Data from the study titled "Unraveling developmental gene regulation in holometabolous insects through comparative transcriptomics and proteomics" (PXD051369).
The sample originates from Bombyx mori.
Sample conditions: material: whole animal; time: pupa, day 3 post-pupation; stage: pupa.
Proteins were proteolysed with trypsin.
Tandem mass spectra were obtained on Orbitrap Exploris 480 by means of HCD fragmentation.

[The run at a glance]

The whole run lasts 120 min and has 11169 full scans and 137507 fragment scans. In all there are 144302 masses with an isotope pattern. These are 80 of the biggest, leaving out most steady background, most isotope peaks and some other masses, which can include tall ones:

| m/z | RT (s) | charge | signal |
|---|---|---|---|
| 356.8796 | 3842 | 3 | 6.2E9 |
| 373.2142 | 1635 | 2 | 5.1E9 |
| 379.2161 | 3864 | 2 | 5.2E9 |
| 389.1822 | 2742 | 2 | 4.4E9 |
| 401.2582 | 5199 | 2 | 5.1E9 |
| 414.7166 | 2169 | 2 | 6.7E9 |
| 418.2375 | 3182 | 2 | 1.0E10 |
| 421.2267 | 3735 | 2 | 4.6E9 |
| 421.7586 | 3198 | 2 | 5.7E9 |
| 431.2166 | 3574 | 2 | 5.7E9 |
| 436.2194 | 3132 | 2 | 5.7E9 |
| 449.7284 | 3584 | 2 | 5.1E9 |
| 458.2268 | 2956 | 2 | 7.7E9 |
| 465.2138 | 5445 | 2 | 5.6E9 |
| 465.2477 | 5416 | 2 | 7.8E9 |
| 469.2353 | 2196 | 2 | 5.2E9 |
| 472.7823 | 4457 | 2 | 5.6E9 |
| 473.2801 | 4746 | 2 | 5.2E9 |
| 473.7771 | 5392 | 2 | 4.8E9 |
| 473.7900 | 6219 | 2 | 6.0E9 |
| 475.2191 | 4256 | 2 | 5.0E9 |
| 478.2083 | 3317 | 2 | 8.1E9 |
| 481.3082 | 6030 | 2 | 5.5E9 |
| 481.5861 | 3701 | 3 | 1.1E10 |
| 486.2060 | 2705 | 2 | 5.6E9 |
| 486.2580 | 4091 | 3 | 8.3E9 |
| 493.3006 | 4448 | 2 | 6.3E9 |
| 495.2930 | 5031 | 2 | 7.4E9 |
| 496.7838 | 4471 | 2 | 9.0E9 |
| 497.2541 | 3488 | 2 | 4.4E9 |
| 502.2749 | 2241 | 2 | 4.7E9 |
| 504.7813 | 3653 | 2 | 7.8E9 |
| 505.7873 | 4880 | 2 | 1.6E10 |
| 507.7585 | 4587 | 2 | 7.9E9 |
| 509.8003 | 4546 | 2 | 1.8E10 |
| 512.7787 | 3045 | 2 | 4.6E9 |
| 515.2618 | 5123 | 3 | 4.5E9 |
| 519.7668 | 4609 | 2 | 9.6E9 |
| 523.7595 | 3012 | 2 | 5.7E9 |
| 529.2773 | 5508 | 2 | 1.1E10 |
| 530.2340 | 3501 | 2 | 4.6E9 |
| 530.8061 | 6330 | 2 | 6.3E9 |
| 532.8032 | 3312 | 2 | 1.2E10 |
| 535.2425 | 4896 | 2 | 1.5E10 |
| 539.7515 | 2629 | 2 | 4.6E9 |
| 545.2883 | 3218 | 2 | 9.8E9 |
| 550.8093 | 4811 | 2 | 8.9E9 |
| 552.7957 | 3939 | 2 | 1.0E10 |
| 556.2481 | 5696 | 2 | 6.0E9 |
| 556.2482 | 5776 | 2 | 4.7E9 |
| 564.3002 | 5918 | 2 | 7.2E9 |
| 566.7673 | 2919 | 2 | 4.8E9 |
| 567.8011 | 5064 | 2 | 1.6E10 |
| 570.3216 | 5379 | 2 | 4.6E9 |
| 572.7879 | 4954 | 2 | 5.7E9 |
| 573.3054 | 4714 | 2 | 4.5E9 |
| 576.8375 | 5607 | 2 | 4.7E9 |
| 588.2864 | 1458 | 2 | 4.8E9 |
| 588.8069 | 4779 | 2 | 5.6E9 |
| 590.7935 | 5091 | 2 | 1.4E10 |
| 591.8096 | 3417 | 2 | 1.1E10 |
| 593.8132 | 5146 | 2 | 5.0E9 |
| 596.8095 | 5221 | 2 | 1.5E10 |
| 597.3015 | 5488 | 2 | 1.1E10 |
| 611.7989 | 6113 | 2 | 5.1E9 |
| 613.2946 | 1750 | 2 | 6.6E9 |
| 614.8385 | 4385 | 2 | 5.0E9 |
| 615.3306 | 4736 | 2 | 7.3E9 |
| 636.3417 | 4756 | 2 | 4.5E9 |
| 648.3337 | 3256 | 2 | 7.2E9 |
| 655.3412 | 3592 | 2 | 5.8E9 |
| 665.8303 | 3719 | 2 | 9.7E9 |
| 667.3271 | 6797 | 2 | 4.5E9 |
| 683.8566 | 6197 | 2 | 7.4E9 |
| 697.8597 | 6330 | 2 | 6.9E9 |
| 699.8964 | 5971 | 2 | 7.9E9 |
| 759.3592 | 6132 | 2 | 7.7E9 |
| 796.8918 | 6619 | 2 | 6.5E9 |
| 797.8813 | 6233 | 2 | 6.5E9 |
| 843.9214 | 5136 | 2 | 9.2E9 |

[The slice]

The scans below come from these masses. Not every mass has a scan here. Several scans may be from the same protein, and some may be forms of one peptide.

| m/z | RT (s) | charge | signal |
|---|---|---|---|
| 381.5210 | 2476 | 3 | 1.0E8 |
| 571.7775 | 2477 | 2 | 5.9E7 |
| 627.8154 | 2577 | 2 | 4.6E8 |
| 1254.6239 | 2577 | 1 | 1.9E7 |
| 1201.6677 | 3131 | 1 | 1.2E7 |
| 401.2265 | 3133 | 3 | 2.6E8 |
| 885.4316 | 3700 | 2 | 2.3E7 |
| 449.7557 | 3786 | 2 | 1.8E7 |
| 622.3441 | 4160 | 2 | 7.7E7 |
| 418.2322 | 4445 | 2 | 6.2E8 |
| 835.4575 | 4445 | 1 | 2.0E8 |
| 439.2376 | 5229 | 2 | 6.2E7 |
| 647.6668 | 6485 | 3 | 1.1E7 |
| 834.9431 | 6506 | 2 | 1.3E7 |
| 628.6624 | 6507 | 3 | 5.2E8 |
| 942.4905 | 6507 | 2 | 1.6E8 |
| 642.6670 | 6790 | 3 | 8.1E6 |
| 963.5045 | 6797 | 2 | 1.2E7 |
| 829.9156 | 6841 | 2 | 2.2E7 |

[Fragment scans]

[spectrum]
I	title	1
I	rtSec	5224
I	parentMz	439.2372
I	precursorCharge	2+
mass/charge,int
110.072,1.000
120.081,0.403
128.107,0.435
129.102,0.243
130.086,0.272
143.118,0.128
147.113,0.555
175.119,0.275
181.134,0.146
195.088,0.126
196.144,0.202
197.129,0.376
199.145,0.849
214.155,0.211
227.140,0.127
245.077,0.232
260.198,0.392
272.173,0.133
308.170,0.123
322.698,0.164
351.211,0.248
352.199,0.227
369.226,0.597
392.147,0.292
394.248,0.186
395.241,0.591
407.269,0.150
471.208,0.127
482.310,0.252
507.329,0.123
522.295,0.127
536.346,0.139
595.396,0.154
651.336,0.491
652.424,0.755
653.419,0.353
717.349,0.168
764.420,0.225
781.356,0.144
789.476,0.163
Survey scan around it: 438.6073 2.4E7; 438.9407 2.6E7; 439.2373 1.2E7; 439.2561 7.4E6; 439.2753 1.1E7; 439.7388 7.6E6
Interpreted peaks: 120.08 = immonium F, 129.10 = y1-H2O, 130.09 = y1-NH3, 147.11 = y1, 199.15 = a2, 227.14 = b2, 260.20 = y2, 392.15 = int EDF, 407.27 = y3, 471.21 = b4, 522.30 = y4, 651.34 = y5, 764.42 = y6
Call: (+42.01)-ALEDFIK, probability 85%
Protein: Protein disulfide-isomerase (erp57, Q587N3)

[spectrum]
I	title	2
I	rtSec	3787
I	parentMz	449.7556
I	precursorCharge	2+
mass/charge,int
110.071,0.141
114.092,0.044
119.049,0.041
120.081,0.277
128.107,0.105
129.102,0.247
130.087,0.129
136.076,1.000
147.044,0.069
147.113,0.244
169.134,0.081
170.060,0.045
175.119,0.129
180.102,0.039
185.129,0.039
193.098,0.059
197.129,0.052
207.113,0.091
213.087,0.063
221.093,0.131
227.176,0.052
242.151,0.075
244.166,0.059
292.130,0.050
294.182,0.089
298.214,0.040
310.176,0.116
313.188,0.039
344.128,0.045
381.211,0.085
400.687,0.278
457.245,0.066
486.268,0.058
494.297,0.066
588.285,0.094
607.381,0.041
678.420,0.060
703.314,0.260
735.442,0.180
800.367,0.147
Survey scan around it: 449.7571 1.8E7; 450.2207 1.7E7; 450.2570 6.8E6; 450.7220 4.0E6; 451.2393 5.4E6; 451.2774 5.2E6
Interpreted peaks: 129.10 = y1-H2O, 130.09 = y1-NH3, 136.08 = immonium Y, 147.11 = y1, 185.13 = int AL, 193.10 = a2, 221.09 = b2, 227.18 = int LL, 242.15 = int GAL, 292.13 = b3, 298.21 = int ALL, 310.18 = y2, 381.21 = y3, 494.30 = y4, 607.38 = y5, 678.42 = y6, 735.44 = y7
Call: YGALLAYK, probability 99%
Protein: Elongation factor Ts, mitochondrial (732893, A0A8R2R7K2)

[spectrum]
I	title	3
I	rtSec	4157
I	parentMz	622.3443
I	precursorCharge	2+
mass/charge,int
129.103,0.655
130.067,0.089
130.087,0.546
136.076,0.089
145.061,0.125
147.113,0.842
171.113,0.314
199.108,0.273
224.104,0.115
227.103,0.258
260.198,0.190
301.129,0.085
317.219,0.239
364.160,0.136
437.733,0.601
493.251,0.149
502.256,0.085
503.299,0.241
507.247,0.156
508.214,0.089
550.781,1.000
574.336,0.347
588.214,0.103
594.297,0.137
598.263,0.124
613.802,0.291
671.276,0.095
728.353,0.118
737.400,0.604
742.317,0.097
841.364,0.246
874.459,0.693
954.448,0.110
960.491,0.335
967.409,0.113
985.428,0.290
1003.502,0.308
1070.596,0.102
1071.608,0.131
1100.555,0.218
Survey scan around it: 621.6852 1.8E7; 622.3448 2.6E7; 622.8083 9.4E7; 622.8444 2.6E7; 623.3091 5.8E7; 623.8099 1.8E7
Interpreted peaks: 129.10 = y1-H2O, 130.09 = y1-NH3, 147.11 = y1, 260.20 = y2, 960.49 = y8
Call: (+42.01)-LKDEEVDIIK, probability 40%
Protein: Protein disulfide-isomerase (erp57, Q587N3), if the peptide is right

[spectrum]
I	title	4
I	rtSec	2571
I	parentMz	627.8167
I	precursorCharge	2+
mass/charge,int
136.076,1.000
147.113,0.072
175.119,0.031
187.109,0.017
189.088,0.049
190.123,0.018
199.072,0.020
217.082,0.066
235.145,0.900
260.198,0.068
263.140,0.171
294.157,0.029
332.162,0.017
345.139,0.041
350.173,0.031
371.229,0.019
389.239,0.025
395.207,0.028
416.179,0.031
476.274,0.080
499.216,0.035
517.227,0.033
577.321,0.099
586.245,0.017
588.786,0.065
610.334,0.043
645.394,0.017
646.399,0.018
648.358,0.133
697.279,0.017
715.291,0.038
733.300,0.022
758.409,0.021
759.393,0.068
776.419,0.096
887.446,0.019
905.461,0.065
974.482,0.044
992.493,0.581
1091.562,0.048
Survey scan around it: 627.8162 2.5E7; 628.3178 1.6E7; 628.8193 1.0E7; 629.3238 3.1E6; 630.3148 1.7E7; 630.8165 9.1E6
Interpreted peaks: 136.08 = immonium Y, 147.11 = y1, 187.11 = int VS, 189.09 = int TS, 199.07 = int SE-H2O, 217.08 = int SE, 235.15 = a2, 260.20 = y2, 263.14 = b2, 332.16 = b3-H2O, 345.14 = int SEQ, 350.17 = b3, 371.23 = y3-H2O, 389.24 = y3, 416.18 = int SEQA, 476.27 = y4, 577.32 = y5, 648.36 = y6, 758.41 = y7-H2O, 759.39 = y7-NH3, 776.42 = y7, 887.45 = y8-H2O, 905.46 = y8, 974.48 = y9-H2O, 992.49 = y9, 1091.56 = y10
Call: YVSEQATSELK, probability 99%
Protein: Protein disulfide-isomerase (erp57, Q587N3)

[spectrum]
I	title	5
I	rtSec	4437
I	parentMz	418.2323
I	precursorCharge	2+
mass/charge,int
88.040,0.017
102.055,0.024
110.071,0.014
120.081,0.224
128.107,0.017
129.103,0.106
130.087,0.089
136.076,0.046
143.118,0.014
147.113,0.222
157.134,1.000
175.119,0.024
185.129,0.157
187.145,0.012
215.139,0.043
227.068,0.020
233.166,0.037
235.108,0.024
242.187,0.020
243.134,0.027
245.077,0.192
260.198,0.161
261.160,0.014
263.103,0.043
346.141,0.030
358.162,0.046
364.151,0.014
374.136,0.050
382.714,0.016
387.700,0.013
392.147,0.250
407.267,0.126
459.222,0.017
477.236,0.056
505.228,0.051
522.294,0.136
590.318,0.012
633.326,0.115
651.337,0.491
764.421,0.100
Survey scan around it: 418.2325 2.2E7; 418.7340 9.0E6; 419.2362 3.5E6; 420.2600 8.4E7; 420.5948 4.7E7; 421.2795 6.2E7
Against scan 1, the neutral mass is about 42.01 Da lighter. Shared peaks include that scan's y1, y2, y3, y4, y5 and y6. Shifted by that mass: scan 1's b2 to 185.13.
Interpreted peaks: 88.04 = immonium D, 102.06 = immonium E, 120.08 = immonium F, 129.10 = y1-H2O, 130.09 = y1-NH3, 147.11 = y1, 157.13 = a2, 185.13 = b2, 215.14 = int LE-CO, 227.07 = int ED-H2O, 233.17 = int FI-CO, 235.11 = int DF-CO, 242.19 = y2-H2O, 243.13 = int LE, 245.08 = int ED, 260.20 = y2, 261.16 = int FI, 263.10 = int DF, 358.16 = int LED, 374.14 = int EDF-H2O, 382.71 = y6++, 392.15 = int EDF, 407.27 = y3, 505.23 = int LEDF, 522.29 = y4, 633.33 = y5-H2O, 651.34 = y5, 764.42 = y6
Call: ALEDFIK, probability 99%
Protein: Protein disulfide-isomerase (erp57, Q587N3)

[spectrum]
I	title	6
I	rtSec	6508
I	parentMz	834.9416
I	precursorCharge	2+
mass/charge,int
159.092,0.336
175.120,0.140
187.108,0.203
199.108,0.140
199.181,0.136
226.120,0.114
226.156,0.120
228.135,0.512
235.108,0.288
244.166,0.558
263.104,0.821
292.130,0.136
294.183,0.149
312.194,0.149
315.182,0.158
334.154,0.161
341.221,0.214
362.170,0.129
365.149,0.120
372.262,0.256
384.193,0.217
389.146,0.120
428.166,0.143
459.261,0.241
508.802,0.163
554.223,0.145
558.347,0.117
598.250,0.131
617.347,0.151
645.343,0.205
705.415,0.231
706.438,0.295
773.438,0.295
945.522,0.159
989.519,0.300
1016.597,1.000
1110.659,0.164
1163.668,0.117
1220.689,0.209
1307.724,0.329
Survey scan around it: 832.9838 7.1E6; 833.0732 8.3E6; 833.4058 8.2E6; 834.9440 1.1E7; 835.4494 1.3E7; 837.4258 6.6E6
Interpreted peaks: 159.09 = immonium W, 187.11 = int VS, 199.11 = int PT, 226.16 = y2-H2O, 235.11 = a2, 244.17 = y2, 263.10 = b2, 292.13 = int SGF, 294.18 = int PTI-H2O, 312.19 = int PTI, 315.18 = int WK, 334.15 = int FW, 362.17 = b3, 372.26 = y3, 459.26 = int FPTI, 508.80 = y8++, 558.35 = y4, 645.34 = int PTIFW, 705.42 = y5, 773.44 = int PTIFWK, 1016.60 = y8, 1163.67 = y9, 1220.69 = y10, 1307.72 = y11
Call: FDVSGFPTIFWKPK, probability 99%
Protein: Protein disulfide-isomerase (erp57, Q587N3)

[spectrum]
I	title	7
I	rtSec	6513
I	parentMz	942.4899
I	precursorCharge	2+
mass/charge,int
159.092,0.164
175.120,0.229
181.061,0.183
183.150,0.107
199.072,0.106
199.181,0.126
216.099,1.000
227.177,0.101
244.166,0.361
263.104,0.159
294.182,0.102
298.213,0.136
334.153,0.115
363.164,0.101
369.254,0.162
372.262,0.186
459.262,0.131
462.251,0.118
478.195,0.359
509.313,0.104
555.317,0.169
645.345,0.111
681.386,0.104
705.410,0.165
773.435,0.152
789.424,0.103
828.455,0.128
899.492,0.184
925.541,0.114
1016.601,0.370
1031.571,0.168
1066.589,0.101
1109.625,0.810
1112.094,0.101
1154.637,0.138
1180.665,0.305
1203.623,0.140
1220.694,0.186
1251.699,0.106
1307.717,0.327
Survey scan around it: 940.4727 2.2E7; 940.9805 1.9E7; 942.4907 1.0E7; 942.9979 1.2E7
Relative to scan 6, this peptide measures about 215.10 Da heavier. The two peak together, so the shorter may have broken off the longer in the ion source. The peaks in common include that scan's y2, y3, y5, y8, y10 and y11. Moved by the same mass: scan 6's b2 to 478.20 (b4 here).
Interpreted peaks: 159.09 = immonium W, 199.07 = b2-NH3, 216.10 = b2, 244.17 = y2, 263.10 = int FD, 363.16 = b3, 372.26 = y3, 459.26 = int FPTI, 462.25 = int FWK, 478.20 = b4, 645.35 = int PTIFW, 705.41 = y5, 773.44 = int PTIFWK, 1016.60 = y8, 1220.69 = y10, 1307.72 = y11
Call: SQFDVSGFPTIFWKPK, probability 99%
Protein: Protein disulfide-isomerase (erp57, Q587N3)

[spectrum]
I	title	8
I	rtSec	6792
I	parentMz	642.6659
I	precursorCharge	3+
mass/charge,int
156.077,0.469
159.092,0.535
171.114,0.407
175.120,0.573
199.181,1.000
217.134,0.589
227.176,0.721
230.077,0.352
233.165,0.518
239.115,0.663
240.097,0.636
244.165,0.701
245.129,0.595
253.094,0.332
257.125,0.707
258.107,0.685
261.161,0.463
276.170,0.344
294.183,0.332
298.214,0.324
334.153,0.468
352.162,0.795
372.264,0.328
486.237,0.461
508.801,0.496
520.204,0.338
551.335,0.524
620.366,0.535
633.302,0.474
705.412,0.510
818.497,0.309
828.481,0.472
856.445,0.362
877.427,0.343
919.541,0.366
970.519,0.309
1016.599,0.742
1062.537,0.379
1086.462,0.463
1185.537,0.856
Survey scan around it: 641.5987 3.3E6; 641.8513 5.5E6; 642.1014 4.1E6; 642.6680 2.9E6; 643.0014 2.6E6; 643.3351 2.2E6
Against scan 7, the neutral mass is about 42.01 Da heavier. The peaks in common include scan 7's y2, y3, y5 and y8. Moved by the same mass: scan 7's b2 to 258.11, b4 to 520.20.
Interpreted peaks: 159.09 = immonium W, 240.10 = b2-H2O, 244.17 = y2, 258.11 = b2, 372.26 = y3, 508.80 = y8++, 520.20 = b4, 705.41 = y5, 818.50 = y6, 919.54 = y7, 1016.60 = y8
Call: (+42.01)-SQFDVSGFPTIFWKPK, probability 90%
Protein: Protein disulfide-isomerase (erp57, Q587N3)

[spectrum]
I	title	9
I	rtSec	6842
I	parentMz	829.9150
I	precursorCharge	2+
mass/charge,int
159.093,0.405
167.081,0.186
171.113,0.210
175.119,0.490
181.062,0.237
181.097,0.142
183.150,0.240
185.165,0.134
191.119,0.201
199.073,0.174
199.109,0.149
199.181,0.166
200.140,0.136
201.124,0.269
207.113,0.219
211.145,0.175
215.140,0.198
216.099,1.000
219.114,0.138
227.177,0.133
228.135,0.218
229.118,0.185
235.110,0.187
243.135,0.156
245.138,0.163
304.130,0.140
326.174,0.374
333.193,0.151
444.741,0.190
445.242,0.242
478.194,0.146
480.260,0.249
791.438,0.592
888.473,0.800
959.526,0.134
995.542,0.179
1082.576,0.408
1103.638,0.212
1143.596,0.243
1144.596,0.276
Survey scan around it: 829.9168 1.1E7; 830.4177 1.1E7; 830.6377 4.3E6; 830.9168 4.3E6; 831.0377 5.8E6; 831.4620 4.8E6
Against scan 7, the neutral mass is about 225.15 Da lighter. Recurring here: that scan's b2 and b4. Shifted by that mass: scan 7's y5 to 480.26 (y3 here), y8 to 791.44 (y6 here), y10 to 995.54 (y8 here), y11 to 1082.58 (y9 here).
Interpreted peaks: 159.09 = immonium W, 199.07 = b2-NH3, 216.10 = b2, 333.19 = y2, 478.19 = b4, 480.26 = y3, 791.44 = y6, 995.54 = y8, 1082.58 = y9
Call: SQFDVSGFPTIFWK, probability 99%
Protein: Protein disulfide-isomerase (erp57, Q587N3)

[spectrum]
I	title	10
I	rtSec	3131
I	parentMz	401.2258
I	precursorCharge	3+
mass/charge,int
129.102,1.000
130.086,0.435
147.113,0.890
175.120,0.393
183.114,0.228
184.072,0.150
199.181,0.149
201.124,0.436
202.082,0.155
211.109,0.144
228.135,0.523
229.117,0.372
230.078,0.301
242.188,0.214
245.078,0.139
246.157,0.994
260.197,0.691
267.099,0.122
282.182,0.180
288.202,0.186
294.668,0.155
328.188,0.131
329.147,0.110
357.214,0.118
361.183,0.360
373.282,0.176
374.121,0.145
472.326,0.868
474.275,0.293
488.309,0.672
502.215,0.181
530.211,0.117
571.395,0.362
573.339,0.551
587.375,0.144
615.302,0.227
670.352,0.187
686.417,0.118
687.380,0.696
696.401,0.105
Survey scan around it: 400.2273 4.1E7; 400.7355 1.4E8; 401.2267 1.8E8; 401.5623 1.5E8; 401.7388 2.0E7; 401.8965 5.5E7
Interpreted peaks: 129.10 = y1-H2O, 130.09 = y1-NH3, 147.11 = y1, 242.19 = b2, 260.20 = y2, 328.19 = int VDI, 357.21 = b3, 373.28 = y3, 374.12 = int DEE, 488.31 = y4, 502.22 = int KDEE, 587.38 = y5, 615.30 = b5
Call: LKDEEVDIIK, probability 90%
Protein: Protein disulfide-isomerase (erp57, Q587N3)

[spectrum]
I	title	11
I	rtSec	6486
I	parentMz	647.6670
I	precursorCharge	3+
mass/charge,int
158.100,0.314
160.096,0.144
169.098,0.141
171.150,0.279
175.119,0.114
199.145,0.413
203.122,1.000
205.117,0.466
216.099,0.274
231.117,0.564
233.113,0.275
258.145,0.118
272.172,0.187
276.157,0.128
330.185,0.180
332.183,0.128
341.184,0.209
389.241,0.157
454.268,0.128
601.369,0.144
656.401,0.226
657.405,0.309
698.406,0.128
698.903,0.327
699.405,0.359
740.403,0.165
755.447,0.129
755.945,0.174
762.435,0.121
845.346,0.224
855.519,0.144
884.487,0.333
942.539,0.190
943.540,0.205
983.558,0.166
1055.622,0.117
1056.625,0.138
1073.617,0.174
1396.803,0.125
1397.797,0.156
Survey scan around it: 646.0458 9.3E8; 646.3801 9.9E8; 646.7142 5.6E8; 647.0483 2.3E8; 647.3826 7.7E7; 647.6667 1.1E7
Interpreted peaks: 216.10 = b2, 762.44 = y5, 1055.62 = y8-H2O, 1056.63 = y8-H2O iso1, 1073.62 = y8
Call: SQFDVSGFPTIFWK(+57.02)PK, probability 30%; else SQFDVSGFPTIFWKPK(+57.02), probability 5%
Protein: Protein disulfide-isomerase (erp57, Q587N3), if the peptide is right

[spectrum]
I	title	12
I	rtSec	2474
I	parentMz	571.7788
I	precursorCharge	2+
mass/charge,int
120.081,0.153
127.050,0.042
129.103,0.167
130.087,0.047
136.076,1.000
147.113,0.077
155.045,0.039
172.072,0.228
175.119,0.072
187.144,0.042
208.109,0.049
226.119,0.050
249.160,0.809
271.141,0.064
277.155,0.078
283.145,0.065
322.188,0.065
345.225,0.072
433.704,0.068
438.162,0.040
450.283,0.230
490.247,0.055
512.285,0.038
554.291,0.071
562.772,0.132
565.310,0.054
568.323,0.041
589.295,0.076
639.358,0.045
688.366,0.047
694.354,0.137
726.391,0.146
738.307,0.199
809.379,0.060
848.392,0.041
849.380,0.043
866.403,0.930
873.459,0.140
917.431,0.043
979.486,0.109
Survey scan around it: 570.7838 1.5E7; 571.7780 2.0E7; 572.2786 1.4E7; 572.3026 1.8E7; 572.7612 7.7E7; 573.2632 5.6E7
Interpreted peaks: 120.08 = immonium F, 129.10 = y1-H2O, 130.09 = y1-NH3, 136.08 = immonium Y, 147.11 = y1, 249.16 = a2, 277.16 = b2, 433.70 = y7++, 450.28 = y3, 490.25 = y8++, 562.77 = prec-H2O++, 565.31 = y4, 694.35 = y5, 809.38 = y6, 848.39 = y7-H2O, 849.38 = y7-NH3, 866.40 = y7, 979.49 = y8
Call: YIGDEDFRK, probability 90%
Protein: Aminopeptidase (101743240, I3VR81)

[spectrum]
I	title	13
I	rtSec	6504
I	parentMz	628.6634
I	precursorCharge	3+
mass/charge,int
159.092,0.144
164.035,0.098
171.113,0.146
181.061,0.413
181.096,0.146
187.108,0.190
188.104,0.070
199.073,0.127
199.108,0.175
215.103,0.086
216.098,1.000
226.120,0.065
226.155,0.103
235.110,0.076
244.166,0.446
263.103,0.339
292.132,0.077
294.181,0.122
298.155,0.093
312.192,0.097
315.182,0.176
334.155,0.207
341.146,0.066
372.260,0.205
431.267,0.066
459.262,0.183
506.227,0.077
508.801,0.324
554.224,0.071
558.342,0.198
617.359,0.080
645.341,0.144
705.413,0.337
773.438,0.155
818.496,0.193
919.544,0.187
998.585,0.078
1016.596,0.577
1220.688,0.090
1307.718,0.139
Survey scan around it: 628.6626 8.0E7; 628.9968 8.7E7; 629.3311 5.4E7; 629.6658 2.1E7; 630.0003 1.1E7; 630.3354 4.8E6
The same neutral mass as scan 7, at another charge and at about the same time. Shared peaks include scan 7's b2, y2, y3, y5, y8, y10 and y11.
Interpreted peaks: 159.09 = immonium W, 171.11 = int PT-CO, 181.10 = int PT-H2O, 187.11 = int VS, 188.10 = a2, 199.07 = b2-NH3, 199.11 = int PT, 215.10 = int DV, 216.10 = b2, 226.16 = y2-H2O, 235.11 = int FD-CO, 244.17 = y2, 263.10 = int FD, 292.13 = int SGF, 294.18 = int PTI-H2O, 312.19 = int PTI, 315.18 = int WK, 334.16 = int FW, 372.26 = y3, 459.26 = int FPTI, 508.80 = y8++, 558.34 = y4, 645.34 = int PTIFW, 705.41 = y5, 773.44 = int PTIFWK, 818.50 = y6, 919.54 = y7, 998.59 = y8-H2O, 1016.60 = y8, 1220.69 = y10, 1307.72 = y11
Call: SQFDVSGFPTIFWKPK, probability 99%
Protein: Protein disulfide-isomerase (erp57, Q587N3)

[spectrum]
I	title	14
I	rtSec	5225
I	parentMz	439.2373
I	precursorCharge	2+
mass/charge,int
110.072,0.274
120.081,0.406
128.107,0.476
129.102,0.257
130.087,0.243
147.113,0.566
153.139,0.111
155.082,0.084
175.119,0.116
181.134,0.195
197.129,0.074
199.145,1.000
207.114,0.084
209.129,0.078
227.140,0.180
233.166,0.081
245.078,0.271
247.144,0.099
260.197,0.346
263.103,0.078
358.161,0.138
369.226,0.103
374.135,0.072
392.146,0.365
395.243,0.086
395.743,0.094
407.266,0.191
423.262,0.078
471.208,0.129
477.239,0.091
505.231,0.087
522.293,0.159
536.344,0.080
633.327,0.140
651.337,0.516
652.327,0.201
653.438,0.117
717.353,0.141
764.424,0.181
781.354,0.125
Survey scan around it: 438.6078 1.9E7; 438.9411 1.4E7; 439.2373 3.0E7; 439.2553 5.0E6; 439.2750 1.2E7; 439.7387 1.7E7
Same precursor as scan 1 and at about the same time. Recurring here: that scan's b2, b4, y1, y2, y3, y4, y5 and y6.
Interpreted peaks: 120.08 = immonium F, 129.10 = y1-H2O, 130.09 = y1-NH3, 147.11 = y1, 199.15 = a2, 209.13 = b2-H2O, 227.14 = b2, 245.08 = int ED, 260.20 = y2, 263.10 = int DF, 358.16 = int LED, 374.14 = int EDF-H2O, 392.15 = int EDF, 407.27 = y3, 471.21 = b4, 505.23 = int LEDF, 522.29 = y4, 633.33 = y5-H2O, 651.34 = y5, 764.42 = y6
Call: (+42.01)-ALEDFIK, probability 85%
Protein: Protein disulfide-isomerase (erp57, Q587N3)

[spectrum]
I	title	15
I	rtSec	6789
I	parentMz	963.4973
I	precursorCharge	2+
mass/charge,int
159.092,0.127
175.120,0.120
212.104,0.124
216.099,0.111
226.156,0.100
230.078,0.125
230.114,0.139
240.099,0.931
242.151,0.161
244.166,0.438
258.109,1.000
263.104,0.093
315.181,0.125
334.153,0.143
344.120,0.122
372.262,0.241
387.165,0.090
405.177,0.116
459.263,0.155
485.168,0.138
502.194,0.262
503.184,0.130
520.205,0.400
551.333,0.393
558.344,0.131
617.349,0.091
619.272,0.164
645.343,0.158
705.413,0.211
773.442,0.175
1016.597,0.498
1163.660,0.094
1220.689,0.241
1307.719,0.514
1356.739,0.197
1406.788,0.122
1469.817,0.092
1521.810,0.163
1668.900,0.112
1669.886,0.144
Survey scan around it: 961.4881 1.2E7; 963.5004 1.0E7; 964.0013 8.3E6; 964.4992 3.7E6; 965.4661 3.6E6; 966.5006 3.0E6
Same neutral mass as scan 8, at another charge and at about the same time. The peaks in common include scan 8's b2, b4, y2, y3, y5 and y8.
Interpreted peaks: 159.09 = immonium W, 226.16 = y2-H2O, 230.11 = a2, 240.10 = b2-H2O, 244.17 = y2, 258.11 = b2, 263.10 = int FD, 315.18 = int WK, 372.26 = y3, 387.17 = b3-H2O, 405.18 = b3, 459.26 = int FPTI, 502.19 = b4-H2O, 503.18 = b4-NH3, 520.21 = b4, 558.34 = y4, 619.27 = b5, 645.34 = int PTIFW, 705.41 = y5, 773.44 = int PTIFWK, 1016.60 = y8, 1163.66 = y9, 1220.69 = y10, 1307.72 = y11, 1406.79 = y12, 1521.81 = y13, 1668.90 = y14
Call: (+42.01)-SQFDVSGFPTIFWKPK, probability 85%
Protein: Protein disulfide-isomerase (erp57, Q587N3)

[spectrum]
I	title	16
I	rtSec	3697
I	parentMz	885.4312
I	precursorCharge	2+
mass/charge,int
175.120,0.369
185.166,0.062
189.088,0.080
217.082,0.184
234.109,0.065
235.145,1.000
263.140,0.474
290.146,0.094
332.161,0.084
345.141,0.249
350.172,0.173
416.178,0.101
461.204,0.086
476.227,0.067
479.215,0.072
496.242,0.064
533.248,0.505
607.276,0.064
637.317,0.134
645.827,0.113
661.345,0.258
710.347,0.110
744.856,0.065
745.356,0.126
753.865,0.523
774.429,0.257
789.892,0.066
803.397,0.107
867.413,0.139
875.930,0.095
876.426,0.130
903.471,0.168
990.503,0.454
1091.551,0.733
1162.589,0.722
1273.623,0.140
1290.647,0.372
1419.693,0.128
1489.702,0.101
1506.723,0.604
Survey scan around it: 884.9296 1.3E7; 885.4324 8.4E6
Interpreted peaks: 175.12 = y1, 189.09 = int TS, 217.08 = int SE, 235.15 = a2, 263.14 = b2, 290.15 = y2, 332.16 = b3-H2O, 345.14 = int SEQ, 350.17 = b3, 416.18 = int SEQA, 461.20 = b4-H2O, 476.23 = y3, 479.22 = b4, 533.25 = y4, 607.28 = b5, 637.32 = y11-NH3++, 645.83 = y11++, 661.35 = y5, 710.35 = y12++, 744.86 = y13-H2O++, 745.36 = y13-NH3++, 753.87 = y13++, 774.43 = y6, 803.40 = y14++, 875.93 = prec-H2O++, 876.43 = prec-NH3++, 903.47 = y7, 990.50 = y8, 1091.55 = y9, 1162.59 = y10, 1273.62 = y11-NH3, 1290.65 = y11, 1419.69 = y12, 1489.70 = y13-NH3, 1506.72 = y13
Call: YVSEQATSELKGWDR as its M+1 isotope, probability 99%
Protein: Protein disulfide-isomerase (erp57, Q587N3)

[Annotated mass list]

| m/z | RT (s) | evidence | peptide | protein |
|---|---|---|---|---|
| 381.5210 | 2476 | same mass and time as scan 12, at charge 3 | YIGDEDFRK | Aminopeptidase (I3VR81) |
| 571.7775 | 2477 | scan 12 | YIGDEDFRK | Aminopeptidase (I3VR81) |
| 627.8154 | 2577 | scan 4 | YVSEQATSELK | erp57 |
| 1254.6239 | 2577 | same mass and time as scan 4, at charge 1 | YVSEQATSELK | erp57 |
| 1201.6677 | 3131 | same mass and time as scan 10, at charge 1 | LKDEEVDIIK | erp57 |
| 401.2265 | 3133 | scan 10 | LKDEEVDIIK | erp57 |
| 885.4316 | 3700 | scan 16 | YVSEQATSELKGWDR as its M+1 isotope | erp57 |
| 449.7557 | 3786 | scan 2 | YGALLAYK | Elongation factor Ts, mitochondrial (A0A8R2R7K2) |
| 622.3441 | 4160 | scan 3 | (+42.01)-LKDEEVDIIK (only a guess) | erp57, if the peptide is right |
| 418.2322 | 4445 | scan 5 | ALEDFIK | erp57 |
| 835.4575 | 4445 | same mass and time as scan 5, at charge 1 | ALEDFIK | erp57 |
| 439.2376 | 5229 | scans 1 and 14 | (+42.01)-ALEDFIK | erp57 |
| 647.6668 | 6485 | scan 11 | SQFDVSGFPTIFWK(+57.02)PK (only a guess) | erp57, if the peptide is right |
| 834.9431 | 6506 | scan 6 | FDVSGFPTIFWKPK | erp57 |
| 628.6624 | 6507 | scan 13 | SQFDVSGFPTIFWKPK | erp57 |
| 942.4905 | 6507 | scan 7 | SQFDVSGFPTIFWKPK | erp57 |
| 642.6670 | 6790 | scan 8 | (+42.01)-SQFDVSGFPTIFWKPK | erp57 |
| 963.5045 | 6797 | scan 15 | (+42.01)-SQFDVSGFPTIFWKPK | erp57 |
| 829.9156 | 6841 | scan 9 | SQFDVSGFPTIFWK | erp57 |

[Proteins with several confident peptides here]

- Scans 1, 4, 5, 6, 7, 8, 9, 10, 13, 14, 15 and 16: 7 peptides of Protein disulfide-isomerase (erp57, Q587N3). These scans cover residues 410-419, 430-445 and 459-480 of its 491 residues. Scans 3 and 11 may belong here too.